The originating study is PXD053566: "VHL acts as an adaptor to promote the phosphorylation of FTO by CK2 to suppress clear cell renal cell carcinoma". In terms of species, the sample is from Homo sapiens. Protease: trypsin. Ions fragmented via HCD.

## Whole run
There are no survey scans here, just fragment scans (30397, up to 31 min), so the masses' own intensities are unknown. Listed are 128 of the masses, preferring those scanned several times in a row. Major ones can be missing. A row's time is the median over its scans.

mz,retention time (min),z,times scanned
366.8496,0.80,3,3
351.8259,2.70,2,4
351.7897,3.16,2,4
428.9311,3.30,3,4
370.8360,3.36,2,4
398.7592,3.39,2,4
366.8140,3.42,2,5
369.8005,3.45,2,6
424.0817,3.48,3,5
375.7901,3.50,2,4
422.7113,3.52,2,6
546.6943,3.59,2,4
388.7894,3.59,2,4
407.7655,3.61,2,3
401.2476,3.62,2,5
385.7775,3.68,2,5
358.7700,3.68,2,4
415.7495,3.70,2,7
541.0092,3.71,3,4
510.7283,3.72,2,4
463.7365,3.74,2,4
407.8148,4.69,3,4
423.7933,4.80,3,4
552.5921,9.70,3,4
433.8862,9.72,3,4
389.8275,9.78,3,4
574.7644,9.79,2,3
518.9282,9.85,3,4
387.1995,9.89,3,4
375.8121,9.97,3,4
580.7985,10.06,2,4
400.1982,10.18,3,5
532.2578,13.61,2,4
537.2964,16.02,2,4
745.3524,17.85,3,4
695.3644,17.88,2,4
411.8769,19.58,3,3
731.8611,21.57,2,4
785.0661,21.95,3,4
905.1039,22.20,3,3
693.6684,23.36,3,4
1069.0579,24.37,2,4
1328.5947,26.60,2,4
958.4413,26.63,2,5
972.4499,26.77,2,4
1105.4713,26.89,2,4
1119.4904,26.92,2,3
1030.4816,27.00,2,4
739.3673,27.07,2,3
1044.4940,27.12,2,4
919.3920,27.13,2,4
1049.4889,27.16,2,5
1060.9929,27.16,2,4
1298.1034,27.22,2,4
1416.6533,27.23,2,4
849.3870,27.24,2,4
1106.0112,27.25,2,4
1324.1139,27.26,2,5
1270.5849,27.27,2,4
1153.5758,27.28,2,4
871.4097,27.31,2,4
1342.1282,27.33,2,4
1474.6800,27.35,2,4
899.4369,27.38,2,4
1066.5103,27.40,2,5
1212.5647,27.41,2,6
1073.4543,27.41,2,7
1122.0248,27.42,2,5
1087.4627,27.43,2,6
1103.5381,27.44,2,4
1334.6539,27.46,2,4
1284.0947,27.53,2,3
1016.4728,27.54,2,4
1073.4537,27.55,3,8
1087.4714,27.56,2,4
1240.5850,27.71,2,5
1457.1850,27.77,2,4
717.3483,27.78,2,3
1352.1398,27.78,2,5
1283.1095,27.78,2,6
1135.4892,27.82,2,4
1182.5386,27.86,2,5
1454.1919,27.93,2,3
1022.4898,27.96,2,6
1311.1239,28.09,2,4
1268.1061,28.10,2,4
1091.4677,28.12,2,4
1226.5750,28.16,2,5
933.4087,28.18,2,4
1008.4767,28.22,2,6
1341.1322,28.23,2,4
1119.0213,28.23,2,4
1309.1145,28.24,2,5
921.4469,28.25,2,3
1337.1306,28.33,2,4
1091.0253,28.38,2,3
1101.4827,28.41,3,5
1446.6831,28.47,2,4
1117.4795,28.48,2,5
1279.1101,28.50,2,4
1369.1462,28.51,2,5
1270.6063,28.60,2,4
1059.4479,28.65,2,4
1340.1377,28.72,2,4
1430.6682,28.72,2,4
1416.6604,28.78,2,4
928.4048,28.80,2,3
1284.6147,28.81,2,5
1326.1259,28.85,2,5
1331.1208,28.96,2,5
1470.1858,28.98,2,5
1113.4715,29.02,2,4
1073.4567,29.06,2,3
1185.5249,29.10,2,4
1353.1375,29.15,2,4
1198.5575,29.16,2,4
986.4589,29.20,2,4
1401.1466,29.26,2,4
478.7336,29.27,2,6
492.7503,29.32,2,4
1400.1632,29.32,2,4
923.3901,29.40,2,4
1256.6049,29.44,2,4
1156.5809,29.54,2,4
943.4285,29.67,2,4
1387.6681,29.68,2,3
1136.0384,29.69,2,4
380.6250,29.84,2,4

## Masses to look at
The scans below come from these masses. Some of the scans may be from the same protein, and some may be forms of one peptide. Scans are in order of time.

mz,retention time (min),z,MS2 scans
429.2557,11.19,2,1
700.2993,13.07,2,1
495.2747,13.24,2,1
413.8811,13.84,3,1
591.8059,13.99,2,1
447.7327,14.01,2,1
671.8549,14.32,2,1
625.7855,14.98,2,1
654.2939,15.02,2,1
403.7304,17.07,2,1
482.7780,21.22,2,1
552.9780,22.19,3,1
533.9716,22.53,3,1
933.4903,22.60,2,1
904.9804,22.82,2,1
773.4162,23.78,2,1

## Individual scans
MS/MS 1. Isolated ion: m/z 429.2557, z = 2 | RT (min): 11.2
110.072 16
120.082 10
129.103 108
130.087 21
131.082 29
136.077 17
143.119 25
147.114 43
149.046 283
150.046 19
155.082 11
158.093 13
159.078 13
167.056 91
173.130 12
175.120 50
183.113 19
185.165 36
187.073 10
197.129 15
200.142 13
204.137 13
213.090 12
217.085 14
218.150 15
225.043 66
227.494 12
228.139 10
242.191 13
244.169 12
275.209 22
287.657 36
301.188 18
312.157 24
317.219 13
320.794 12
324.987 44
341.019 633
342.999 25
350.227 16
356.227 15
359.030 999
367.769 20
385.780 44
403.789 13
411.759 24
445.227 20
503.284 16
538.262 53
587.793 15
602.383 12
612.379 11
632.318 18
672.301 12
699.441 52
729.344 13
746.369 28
Ions assigned: 147.114 is y1, 275.209 is y2, 602.383 is y5, 699.441 is y6, 350.227 is y6(2+), 159.078 is b1, 129.103 is y1-18, 130.087 is y1-17, 131.082 is a1, 228.139 is a2
Peptide: [Carbamidomethyl]-TPDVLKK
Posterior probability: 0.40

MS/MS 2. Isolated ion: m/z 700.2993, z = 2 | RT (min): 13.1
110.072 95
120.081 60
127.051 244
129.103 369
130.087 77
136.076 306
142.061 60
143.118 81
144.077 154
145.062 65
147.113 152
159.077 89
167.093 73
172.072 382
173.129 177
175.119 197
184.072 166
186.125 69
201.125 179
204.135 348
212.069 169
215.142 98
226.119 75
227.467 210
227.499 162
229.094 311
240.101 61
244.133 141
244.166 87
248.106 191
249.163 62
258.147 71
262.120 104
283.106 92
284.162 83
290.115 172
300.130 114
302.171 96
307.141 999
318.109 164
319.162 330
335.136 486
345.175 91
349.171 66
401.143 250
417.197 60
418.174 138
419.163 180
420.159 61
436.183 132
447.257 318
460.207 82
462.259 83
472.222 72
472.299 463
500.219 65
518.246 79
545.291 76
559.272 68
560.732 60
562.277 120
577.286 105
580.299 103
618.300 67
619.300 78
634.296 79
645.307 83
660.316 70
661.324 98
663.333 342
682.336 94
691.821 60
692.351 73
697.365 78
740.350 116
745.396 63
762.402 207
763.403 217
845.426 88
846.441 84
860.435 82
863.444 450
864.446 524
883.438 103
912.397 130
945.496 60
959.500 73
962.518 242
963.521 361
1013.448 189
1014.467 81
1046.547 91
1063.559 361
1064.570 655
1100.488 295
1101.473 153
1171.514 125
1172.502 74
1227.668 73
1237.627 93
Ions assigned: 147.113 is y1, 349.171 is y3, 462.259 is y4, 577.286 is y5, 740.350 is y6, 912.397 is y7, 1013.448 is y8, 1100.488 is y9, 1171.514 is y10, 229.094 is b2, 300.130 is b3, 129.103 is y1-18, 130.087 is y1-17, 244.133 is y2-18, 559.272 is y5-18, 212.069 is b2-17, 283.106 is b3-17, 136.076 is imm. Y
Peptide: NNASTD[Carbamidomethyl]YDLSDK
Posterior probability: 0.75

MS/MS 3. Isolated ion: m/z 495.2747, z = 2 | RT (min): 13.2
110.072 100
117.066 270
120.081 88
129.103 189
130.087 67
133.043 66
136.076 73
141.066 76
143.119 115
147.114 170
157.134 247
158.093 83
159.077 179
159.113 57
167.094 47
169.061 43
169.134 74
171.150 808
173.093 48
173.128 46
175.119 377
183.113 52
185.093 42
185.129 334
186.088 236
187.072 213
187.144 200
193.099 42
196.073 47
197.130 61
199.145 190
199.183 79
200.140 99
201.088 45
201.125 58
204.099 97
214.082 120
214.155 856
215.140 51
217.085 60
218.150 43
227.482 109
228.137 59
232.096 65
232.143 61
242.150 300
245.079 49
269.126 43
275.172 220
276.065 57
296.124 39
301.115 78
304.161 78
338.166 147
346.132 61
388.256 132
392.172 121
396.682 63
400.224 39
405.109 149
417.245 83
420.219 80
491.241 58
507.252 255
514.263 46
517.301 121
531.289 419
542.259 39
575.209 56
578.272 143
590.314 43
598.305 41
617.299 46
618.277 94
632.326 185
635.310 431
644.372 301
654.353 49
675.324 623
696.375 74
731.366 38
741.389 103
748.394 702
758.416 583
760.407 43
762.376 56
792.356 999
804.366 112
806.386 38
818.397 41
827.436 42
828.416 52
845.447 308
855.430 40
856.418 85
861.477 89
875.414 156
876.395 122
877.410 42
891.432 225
Ions assigned: 175.119 is y1, 420.219 is y4, 507.252 is y5, 635.310 is y6, 748.394 is y7, 861.477 is y8, 242.150 is b2, 158.093 is y1-17, 617.299 is y6-18, 618.277 is y6-17, 731.366 is y7-17, 214.155 is a2
Peptide: [Carbamidomethyl]-ALLQSSASR
Posterior probability: 0.85

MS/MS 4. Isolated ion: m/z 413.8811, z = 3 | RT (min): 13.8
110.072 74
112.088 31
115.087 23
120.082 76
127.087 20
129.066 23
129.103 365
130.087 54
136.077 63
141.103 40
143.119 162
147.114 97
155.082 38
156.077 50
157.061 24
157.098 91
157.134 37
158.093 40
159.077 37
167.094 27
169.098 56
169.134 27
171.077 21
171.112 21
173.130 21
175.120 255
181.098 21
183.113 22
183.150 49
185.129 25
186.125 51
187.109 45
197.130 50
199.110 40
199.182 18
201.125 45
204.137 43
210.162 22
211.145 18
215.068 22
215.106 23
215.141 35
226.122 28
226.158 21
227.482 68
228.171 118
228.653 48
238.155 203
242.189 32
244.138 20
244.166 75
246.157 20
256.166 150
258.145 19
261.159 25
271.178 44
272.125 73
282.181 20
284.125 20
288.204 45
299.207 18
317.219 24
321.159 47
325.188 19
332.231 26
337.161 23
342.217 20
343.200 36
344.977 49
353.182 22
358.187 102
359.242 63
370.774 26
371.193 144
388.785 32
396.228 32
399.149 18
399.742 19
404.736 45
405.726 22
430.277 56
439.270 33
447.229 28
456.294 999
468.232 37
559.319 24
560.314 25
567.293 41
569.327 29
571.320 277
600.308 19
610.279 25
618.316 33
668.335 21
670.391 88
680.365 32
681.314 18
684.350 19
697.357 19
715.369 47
Ions assigned: 175.120 is y1, 288.204 is y2, 359.242 is y3, 430.277 is y4, 559.319 is y5, 371.193 is y10(3+), 129.066 is b1, 337.161 is b3, 610.279 is b5, 681.314 is b6, 158.093 is y1-17, 271.178 is y2-17, 342.217 is y3-17, 110.072 is imm. H, 112.088 is imm. R-17
Peptide: [Carbamidomethyl]-AAHLC[Carbamidomethyl]AEAALR
Posterior probability: 0.20
Next best: AAH[Carbamidomethyl]LC[Carbamidomethyl]AEAALR (confidence 0.20)

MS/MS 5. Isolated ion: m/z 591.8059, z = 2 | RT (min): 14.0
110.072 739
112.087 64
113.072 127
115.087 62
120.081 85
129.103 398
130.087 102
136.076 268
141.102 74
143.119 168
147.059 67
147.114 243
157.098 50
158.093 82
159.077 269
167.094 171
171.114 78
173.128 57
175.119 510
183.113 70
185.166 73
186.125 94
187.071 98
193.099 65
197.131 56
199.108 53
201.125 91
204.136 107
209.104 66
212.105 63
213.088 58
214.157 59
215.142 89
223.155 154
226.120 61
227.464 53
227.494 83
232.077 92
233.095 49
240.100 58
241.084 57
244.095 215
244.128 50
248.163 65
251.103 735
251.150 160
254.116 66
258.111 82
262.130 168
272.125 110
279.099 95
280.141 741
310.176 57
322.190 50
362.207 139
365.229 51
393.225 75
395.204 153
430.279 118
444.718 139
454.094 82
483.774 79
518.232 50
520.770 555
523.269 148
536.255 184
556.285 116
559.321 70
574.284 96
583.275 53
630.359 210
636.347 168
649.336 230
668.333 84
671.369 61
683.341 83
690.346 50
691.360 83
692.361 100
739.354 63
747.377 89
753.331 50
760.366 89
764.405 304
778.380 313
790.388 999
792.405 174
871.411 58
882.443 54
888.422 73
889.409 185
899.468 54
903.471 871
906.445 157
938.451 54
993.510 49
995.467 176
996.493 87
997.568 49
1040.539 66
Ions assigned: 175.119 is y1, 430.279 is y4, 559.321 is y5, 630.359 is y6, 790.388 is y7, 903.471 is y8, 1040.539 is y9, 520.770 is y9(2+), 556.285 is y10(2+), 280.141 is b3, 393.225 is b4, 753.331 is b7, 158.093 is y1-17, 262.130 is b3-18, 115.087 is a2, 365.229 is a4, 254.116 is internal AEA-18, 272.125 is internal AEA, 322.190 is internal AHL, 110.072 is imm. H, 112.087 is imm. R-17
Peptide: AAHLC[Carbamidomethyl]AEAALR
Posterior probability: 0.99

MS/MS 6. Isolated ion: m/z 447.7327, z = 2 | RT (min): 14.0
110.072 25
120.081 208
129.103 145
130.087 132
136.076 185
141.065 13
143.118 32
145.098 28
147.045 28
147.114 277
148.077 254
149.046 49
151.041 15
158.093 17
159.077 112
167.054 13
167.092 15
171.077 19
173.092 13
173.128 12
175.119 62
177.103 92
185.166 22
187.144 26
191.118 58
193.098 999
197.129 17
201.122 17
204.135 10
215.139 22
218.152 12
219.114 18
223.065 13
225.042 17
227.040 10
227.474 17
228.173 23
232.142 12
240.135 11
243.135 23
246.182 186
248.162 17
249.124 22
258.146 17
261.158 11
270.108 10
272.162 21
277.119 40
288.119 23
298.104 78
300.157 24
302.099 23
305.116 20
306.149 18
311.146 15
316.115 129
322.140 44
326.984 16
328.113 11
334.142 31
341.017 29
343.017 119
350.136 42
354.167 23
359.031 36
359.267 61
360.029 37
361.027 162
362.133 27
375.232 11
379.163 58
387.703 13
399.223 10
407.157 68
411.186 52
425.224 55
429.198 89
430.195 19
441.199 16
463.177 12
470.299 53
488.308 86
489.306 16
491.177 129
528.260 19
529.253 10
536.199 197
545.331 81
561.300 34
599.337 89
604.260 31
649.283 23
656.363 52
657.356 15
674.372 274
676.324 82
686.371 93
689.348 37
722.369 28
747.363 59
Ions assigned: none
Peptide: none found

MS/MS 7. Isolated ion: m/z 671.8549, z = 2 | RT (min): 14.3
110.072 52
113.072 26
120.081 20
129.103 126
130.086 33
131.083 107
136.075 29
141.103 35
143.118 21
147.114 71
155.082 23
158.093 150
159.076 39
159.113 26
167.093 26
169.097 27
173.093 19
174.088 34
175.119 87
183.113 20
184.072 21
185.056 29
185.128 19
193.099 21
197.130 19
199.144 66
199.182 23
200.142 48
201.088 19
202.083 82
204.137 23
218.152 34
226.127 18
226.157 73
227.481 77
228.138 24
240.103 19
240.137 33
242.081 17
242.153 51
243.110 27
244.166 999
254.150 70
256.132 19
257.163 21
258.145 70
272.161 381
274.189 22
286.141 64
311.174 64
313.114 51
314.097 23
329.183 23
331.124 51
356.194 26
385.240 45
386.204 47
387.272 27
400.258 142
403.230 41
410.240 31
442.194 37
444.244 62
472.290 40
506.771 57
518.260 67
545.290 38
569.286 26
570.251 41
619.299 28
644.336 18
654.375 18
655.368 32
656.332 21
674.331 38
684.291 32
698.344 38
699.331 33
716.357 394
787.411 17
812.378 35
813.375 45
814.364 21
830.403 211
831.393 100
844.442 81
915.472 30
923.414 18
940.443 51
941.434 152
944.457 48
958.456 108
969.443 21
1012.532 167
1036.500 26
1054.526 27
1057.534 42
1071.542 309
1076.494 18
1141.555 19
Ions assigned: 147.114 is y1, 403.230 is y3, 518.260 is y4, 619.299 is y5, 716.357 is y6, 830.403 is y7, 958.456 is y8, 1071.542 is y9, 159.076 is b1, 272.161 is b2, 385.240 is b3, 129.103 is y1-18, 130.086 is y1-17, 257.163 is y2-18, 258.145 is y2-17, 386.204 is y3-17, 698.344 is y6-18, 699.331 is y6-17, 812.378 is y7-18, 813.375 is y7-17, 940.443 is y8-18, 941.434 is y8-17, 1054.526 is y9-17, 254.150 is b2-18, 131.083 is a1, 244.166 is a2, 243.110 is internal QN, 356.194 is internal IQN, 442.194 is internal PTDQ, 570.251 is internal PTDQQ
Peptide: [Carbamidomethyl]-TIIQNPTDQQK
Posterior probability: 0.85

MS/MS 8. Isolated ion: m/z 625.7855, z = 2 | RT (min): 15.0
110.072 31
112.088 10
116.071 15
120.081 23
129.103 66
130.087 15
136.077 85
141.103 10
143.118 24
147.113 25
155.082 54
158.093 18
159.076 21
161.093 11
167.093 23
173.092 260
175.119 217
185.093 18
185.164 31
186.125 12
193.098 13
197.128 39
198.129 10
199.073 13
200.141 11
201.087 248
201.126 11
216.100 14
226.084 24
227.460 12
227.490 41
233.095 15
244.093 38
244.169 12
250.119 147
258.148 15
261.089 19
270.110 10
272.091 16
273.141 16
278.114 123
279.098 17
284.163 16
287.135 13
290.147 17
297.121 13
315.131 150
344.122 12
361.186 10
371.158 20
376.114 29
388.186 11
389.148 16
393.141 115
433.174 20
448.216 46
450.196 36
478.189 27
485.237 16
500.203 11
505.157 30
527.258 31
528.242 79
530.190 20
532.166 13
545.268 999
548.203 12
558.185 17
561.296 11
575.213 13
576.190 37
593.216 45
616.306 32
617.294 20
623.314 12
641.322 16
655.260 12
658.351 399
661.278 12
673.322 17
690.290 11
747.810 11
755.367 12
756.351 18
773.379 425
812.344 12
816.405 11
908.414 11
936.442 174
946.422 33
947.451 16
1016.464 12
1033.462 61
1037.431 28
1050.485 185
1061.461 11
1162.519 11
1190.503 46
Ions assigned: 175.119 is y1, 290.147 is y2, 361.186 is y3, 448.216 is y4, 545.268 is y5, 273.141 is y5(2+), 658.351 is y6, 773.379 is y7, 936.442 is y8, 1050.485 is y9, 201.087 is b2, 315.131 is b3, 478.189 is b4, 593.216 is b5, 158.093 is y1-17, 527.258 is y5-18, 528.242 is y5-17, 641.322 is y6-17, 755.367 is y7-18, 756.351 is y7-17, 1033.462 is y9-17, 297.121 is b3-18, 575.213 is b5-18, 576.190 is b5-17, 173.092 is a2, 287.135 is a3, 450.196 is a4, 159.076 is internal SA, 185.093 is internal PS, 216.100 is internal EN-28, 226.084 is internal EN-18, 244.093 is internal EN, 250.119 is internal NY-28, 278.114 is internal NY, 279.098 is internal YD, 371.158 is internal PSAD, 393.141 is internal NYD, 112.088 is imm. R-17, 136.077 is imm. Y
Peptide: AENYDIPSADR
Posterior probability: 0.99

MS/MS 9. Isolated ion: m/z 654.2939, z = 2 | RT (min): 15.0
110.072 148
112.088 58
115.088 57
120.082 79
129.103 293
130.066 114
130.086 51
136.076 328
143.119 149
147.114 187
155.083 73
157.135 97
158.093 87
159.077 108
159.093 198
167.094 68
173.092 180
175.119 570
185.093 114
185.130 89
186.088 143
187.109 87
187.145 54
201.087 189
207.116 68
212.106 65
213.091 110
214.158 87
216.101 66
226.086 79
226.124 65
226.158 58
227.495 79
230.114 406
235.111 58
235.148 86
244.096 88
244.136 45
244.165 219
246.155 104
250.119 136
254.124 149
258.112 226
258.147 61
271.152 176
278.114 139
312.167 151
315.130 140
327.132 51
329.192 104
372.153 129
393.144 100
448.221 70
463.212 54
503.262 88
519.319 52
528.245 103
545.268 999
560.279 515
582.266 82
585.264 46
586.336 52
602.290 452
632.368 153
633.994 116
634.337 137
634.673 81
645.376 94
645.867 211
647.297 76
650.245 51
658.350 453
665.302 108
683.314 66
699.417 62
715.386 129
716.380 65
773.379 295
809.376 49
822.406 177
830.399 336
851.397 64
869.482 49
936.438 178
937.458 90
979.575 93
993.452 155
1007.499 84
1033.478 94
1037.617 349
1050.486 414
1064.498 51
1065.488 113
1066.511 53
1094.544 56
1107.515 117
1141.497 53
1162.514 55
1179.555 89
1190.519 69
Ions assigned: 175.119 is y1, 448.221 is y4, 545.268 is y5, 658.350 is y6, 773.379 is y7, 936.438 is y8, 1050.486 is y9, 258.112 is b2, 372.153 is b3, 650.245 is b5, 158.093 is y1-17, 528.245 is y5-17, 1033.478 is y9-17, 1162.514 is y10-17, 230.114 is a2, 393.144 is internal NYD, 112.088 is imm. R-17, 136.076 is imm. Y
Peptide: [Carbamidomethyl]-AENYDIPSADR
Posterior probability: 0.45
Next best: AE[Carbamidomethyl]NYDIPSADR (confidence 0.25)

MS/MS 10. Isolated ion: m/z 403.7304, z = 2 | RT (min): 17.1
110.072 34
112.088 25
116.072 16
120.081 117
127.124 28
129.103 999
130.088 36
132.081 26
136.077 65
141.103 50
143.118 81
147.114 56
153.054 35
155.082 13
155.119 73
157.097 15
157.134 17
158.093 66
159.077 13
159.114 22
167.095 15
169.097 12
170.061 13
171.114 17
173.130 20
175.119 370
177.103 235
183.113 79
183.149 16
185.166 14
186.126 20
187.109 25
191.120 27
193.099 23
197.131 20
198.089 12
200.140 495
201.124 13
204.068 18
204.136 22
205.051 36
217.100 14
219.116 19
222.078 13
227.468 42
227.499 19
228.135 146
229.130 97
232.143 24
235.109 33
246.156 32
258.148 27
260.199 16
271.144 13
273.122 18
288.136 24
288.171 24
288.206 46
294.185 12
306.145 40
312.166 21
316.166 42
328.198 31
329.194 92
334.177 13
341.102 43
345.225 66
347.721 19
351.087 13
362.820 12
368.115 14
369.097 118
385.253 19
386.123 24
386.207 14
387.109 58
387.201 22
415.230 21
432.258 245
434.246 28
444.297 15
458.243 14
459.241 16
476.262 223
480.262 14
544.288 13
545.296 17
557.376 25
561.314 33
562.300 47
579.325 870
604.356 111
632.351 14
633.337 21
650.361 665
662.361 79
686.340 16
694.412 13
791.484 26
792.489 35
Ions assigned: 175.119 is y1, 246.156 is y2, 345.225 is y3, 432.258 is y4, 579.325 is y5, 650.361 is y6, 157.097 is b1, 228.135 is b2, 158.093 is y1-17, 229.130 is y2-17, 328.198 is y3-17, 415.230 is y4-17, 562.300 is y5-17, 633.337 is y6-17, 129.103 is a1, 200.140 is a2, 143.118 is internal VA-28, 159.114 is internal SV-28, 169.097 is internal SV-18, 171.114 is internal VA, 187.109 is internal SV, 235.109 is internal FS, 258.148 is internal SVA, 288.136 is internal AFS-18, 306.145 is internal AFS, 316.166 is internal FSV-18, 334.177 is internal FSV, 112.088 is imm. R-17, 120.081 is imm. F
Peptide: [Carbamidomethyl]-VAFSVAR
Posterior probability: 0.85

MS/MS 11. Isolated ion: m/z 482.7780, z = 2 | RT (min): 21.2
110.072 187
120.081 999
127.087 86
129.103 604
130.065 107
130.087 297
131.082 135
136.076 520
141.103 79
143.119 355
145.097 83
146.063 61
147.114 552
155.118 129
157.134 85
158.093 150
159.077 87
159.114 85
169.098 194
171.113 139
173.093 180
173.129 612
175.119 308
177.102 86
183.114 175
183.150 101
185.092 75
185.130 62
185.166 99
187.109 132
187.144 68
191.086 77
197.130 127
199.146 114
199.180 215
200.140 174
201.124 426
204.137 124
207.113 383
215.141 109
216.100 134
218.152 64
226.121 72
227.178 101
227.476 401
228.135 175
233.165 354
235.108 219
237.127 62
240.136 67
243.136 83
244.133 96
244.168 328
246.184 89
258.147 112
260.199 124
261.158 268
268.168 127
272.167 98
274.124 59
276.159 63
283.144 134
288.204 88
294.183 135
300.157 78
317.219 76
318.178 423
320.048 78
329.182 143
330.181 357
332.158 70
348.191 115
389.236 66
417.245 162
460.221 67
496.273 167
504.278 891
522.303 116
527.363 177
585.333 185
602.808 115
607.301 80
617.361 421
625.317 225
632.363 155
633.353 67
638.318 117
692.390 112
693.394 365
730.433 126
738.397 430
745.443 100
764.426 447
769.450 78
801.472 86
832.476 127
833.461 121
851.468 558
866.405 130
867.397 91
Ions assigned: 147.114 is y1, 261.158 is y2, 318.178 is y3, 417.245 is y4, 504.278 is y5, 617.361 is y6, 764.426 is y7, 851.468 is y8, 201.124 is b2, 348.191 is b3, 129.103 is y1-18, 130.087 is y1-17, 244.133 is y2-17, 833.461 is y8-18, 183.114 is b2-18, 330.181 is b3-18, 173.129 is a2, 120.081 is imm. F
Peptide: LSFISVGNK
Posterior probability: 0.99

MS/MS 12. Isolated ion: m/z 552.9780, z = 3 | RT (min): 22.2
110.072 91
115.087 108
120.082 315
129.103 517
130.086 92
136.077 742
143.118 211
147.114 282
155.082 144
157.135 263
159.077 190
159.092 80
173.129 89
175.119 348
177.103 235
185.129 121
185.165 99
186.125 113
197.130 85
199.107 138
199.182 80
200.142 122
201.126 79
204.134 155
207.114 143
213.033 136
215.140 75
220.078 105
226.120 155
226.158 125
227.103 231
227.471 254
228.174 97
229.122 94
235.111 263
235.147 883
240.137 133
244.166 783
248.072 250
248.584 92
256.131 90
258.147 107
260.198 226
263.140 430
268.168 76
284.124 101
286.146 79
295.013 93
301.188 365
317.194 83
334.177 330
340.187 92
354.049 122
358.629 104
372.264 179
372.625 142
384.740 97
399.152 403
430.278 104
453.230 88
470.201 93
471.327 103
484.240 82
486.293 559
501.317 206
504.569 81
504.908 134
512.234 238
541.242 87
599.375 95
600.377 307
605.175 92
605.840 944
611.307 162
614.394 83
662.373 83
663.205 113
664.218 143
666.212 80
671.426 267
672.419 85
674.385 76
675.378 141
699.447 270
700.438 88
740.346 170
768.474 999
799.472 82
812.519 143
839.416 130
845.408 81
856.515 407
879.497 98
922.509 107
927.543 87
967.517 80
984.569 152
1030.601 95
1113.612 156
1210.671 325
Ions assigned: 147.114 is y1, 244.166 is y2, 372.264 is y3, 471.327 is y4, 600.377 is y5, 699.447 is y6, 812.519 is y7, 984.569 is y8, 1113.612 is y9, 1210.671 is y10, 605.840 is y10(2+), 662.373 is y11(2+), 263.140 is b2, 334.177 is b3, 845.408 is b7, 129.103 is y1-18, 130.086 is y1-17, 235.147 is a2, 340.187 is internal LPE, 399.152 is internal PED[Carbamidomethyl], 512.234 is internal LPED[Carbamidomethyl], 611.307 is internal PED[Carbamidomethyl]LV, 740.346 is internal PED[Carbamidomethyl]LVE, 136.077 is imm. Y
Peptide: VYALPED[Carbamidomethyl]LVEVKPK
Posterior probability: 0.60
Next best: VYALPE[Carbamidomethyl]DLVEVKPK (confidence 0.15)

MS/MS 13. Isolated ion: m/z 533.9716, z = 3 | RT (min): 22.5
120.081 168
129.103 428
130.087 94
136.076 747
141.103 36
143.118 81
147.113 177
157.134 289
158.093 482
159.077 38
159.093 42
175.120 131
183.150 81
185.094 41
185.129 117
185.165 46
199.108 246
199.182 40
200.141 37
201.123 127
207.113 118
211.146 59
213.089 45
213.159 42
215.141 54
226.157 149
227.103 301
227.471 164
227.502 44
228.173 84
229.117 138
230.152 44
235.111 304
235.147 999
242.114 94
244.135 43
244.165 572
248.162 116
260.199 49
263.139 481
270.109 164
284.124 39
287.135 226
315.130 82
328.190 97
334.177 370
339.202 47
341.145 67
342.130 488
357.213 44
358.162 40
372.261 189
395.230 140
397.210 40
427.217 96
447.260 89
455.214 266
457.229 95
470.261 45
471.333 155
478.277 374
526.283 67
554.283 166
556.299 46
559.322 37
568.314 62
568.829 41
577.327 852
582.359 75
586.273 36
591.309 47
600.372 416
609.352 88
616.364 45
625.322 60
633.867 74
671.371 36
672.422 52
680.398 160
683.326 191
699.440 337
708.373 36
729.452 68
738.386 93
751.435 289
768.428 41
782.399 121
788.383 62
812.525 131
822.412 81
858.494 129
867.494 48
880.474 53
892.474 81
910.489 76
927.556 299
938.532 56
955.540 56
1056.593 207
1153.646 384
Ions assigned: 147.113 is y1, 244.165 is y2, 372.261 is y3, 471.333 is y4, 600.372 is y5, 699.440 is y6, 812.525 is y7, 927.556 is y8, 1056.593 is y9, 1153.646 is y10, 577.327 is y10(2+), 633.867 is y11(2+), 263.139 is b2, 334.177 is b3, 447.260 is b4, 788.383 is b7, 129.103 is y1-18, 130.087 is y1-17, 226.157 is y2-18, 582.359 is y5-18, 235.147 is a2, 157.134 is internal AL-28, 183.150 is internal LP-28, 185.129 is internal AL, 185.165 is internal LV-28, 199.108 is internal PE-28, 201.123 is internal DL-28, 211.146 is internal LP, 213.159 is internal LV, 227.103 is internal PE, 228.173 is internal VK, 229.117 is internal DL, 339.202 is internal EVK-18, 342.130 is internal PED, 357.213 is internal EVK, 358.162 is internal EDL, 455.214 is internal LPED, 457.229 is internal EDLV, 554.283 is internal PEDLV, 683.326 is internal PEDLVE, 136.076 is imm. Y
Peptide: VYALPEDLVEVKPK
Posterior probability: 0.99

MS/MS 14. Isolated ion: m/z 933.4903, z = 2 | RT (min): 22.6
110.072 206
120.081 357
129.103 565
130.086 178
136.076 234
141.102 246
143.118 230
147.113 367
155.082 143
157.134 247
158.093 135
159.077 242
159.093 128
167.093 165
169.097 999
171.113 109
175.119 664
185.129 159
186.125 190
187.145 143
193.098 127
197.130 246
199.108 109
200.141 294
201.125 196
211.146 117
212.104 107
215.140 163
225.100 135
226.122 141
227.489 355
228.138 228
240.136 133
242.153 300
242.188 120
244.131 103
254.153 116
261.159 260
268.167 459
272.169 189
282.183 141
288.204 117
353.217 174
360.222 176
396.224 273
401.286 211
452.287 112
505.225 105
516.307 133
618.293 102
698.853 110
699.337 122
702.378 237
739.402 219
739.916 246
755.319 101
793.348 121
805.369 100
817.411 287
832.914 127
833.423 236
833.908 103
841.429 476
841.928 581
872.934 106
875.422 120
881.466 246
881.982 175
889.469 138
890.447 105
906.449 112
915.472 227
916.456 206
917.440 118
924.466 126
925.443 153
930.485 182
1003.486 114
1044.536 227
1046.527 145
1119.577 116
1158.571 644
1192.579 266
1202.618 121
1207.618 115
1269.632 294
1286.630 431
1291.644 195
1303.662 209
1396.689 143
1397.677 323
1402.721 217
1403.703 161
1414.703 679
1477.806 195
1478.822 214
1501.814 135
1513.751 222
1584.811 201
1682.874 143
Ions assigned: 175.119 is y1, 288.204 is y2, 401.286 is y3, 516.307 is y4, 702.378 is y5, 817.411 is y6, 930.485 is y7, 1044.536 is y8, 1158.571 is y9, 1286.630 is y10, 1414.703 is y11, 1513.751 is y12, 1584.811 is y13, 841.429 is y14(2+), 185.129 is b2, 282.183 is b3, 353.217 is b4, 452.287 is b5, 158.093 is y1-17, 1269.632 is y10-17, 1396.689 is y11-18, 1397.677 is y11-17, 698.853 is y11-18(2+), 699.337 is y11-17(2+), 832.914 is y14-17(2+), 889.469 is y15-17(2+), 157.134 is a2, 924.466 is parent-18(2+), 268.167 is internal PAV, 396.224 is internal PAVQ, 833.423 is y14-17(2+) 13C, 841.928 is y14(2+) 13C
Peptide: ALPAVQQNNLDE[Carbamidomethyl]DLIR
Posterior probability: 0.70
Next best: ALPAVQQNNLDED[Carbamidomethyl]LIR (confidence 0.20)

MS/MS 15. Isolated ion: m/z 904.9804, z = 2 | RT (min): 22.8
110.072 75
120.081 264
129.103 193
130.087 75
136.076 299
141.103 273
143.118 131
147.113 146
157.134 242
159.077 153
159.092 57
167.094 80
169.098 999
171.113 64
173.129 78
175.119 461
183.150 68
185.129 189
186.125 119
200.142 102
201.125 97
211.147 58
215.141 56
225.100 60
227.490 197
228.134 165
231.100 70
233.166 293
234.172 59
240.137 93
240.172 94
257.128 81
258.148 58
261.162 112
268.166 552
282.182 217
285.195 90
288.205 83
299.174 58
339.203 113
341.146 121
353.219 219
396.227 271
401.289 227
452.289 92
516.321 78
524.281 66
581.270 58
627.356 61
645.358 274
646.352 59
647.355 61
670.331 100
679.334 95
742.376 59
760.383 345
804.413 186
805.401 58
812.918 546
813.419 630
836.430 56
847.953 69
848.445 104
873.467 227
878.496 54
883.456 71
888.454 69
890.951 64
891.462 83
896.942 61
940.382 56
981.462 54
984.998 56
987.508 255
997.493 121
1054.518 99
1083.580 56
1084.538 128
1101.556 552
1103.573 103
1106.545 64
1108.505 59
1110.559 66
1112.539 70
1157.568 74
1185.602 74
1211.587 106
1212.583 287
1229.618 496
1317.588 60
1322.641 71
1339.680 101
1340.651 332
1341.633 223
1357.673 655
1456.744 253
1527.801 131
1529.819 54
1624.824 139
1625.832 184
Ions assigned: 175.119 is y1, 288.205 is y2, 401.289 is y3, 516.321 is y4, 645.358 is y5, 760.383 is y6, 873.467 is y7, 987.508 is y8, 1101.556 is y9, 1229.618 is y10, 1357.673 is y11, 679.334 is y11(2+), 1456.744 is y12, 1527.801 is y13, 1624.824 is y14, 812.918 is y14(2+), 185.129 is b2, 282.182 is b3, 353.219 is b4, 452.289 is b5, 627.356 is y5-18, 742.376 is y6-18, 1084.538 is y9-17, 1211.587 is y10-18, 1212.583 is y10-17, 1339.680 is y11-18, 1340.651 is y11-17, 670.331 is y11-18(2+), 804.413 is y14-17(2+), 157.134 is a2, 141.103 is internal PA-28, 143.118 is internal AV-28, 169.098 is internal PA, 171.113 is internal AV, 183.150 is internal LP-28, 200.142 is internal VQ-28, 211.147 is internal LP, 228.134 is internal VQ, 268.166 is internal PAV, 299.174 is internal AVQ, 396.227 is internal PAVQ, 524.281 is internal PAVQQ, 813.419 is y14(2+) 13C, 1625.832 is y14 13C
Peptide: ALPAVQQNNLDEDLIR
Posterior probability: 0.99

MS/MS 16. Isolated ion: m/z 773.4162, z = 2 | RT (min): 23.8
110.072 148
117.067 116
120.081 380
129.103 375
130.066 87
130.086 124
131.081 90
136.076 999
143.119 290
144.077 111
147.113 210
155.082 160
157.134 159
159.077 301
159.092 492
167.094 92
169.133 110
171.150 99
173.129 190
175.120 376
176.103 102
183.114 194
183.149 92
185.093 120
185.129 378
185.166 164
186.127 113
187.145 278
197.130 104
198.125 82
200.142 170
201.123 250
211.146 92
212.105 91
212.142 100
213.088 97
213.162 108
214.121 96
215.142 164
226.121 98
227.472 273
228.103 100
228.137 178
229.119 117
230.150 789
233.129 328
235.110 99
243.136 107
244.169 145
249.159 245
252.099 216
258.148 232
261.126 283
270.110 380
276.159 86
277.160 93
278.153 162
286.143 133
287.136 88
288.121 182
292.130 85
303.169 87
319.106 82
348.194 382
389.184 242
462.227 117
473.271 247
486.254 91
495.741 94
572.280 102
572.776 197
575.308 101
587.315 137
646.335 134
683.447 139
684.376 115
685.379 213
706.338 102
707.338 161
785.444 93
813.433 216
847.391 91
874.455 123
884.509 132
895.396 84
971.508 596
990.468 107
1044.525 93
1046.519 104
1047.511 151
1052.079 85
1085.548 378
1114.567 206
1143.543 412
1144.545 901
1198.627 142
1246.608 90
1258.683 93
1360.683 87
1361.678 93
Ions assigned: 147.113 is y1, 276.159 is y2, 462.227 is y3, 646.335 is y5, 874.455 is y7, 486.254 is y8(2+), 1085.548 is y9, 1198.627 is y10, 1361.678 is y11, 185.129 is b2, 348.194 is b3, 575.308 is b5, 971.508 is b9, 129.103 is y1-18, 130.086 is y1-17, 258.148 is y2-18, 157.134 is a2, 136.076 is imm. Y
Peptide: LAYINPDLALE[Carbamidomethyl]EK
Posterior probability: 0.75

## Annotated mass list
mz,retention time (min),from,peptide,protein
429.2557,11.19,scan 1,[Carbamidomethyl]-TPDVLKK (only a guess),"STIP1, if the peptide is right"
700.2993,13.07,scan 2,NNASTD[Carbamidomethyl]YDLSDK (uncertain),"RPL3, if the peptide is right"
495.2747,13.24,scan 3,[Carbamidomethyl]-ALLQSSASR,PA2G4
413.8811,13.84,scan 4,[Carbamidomethyl]-AAHLC[Carbamidomethyl]AEAALR (only a guess),"PA2G4, if the peptide is right"
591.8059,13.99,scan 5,AAHLC[Carbamidomethyl]AEAALR,PA2G4
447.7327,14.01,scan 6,no label,-
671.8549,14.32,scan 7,[Carbamidomethyl]-TIIQNPTDQQK,PA2G4
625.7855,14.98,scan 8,AENYDIPSADR,UBA1
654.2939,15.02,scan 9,[Carbamidomethyl]-AENYDIPSADR (only a guess),"UBA1, if the peptide is right"
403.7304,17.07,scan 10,[Carbamidomethyl]-VAFSVAR,RPL3
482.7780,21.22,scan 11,LSFISVGNK,MYO6
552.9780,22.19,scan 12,VYALPED[Carbamidomethyl]LVEVKPK (uncertain),"PLS3, if the peptide is right"
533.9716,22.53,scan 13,VYALPEDLVEVKPK,PLS3
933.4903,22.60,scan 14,ALPAVQQNNLDE[Carbamidomethyl]DLIR (site uncertain),UBA1
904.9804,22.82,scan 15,ALPAVQQNNLDEDLIR,UBA1
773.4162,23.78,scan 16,LAYINPDLALE[Carbamidomethyl]EK (uncertain),"STIP1, if the peptide is right"

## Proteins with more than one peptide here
- Scans 3, 5 and 7: 3 peptides of Proliferation-associated protein 2G4 (PA2G4, Q9UQ80). These scans cover residues 145-155, 200-210 and 356-364 of its 394 residues. Scan 4 may belong here too.
- Scans 8, 14 and 15: 2 peptides of Ubiquitin-like modifier-activating enzyme 1 (UBA1, P22314). These scans cover residues 369-384 and 870-880 of its 1058 residues. Scan 9 may belong here too.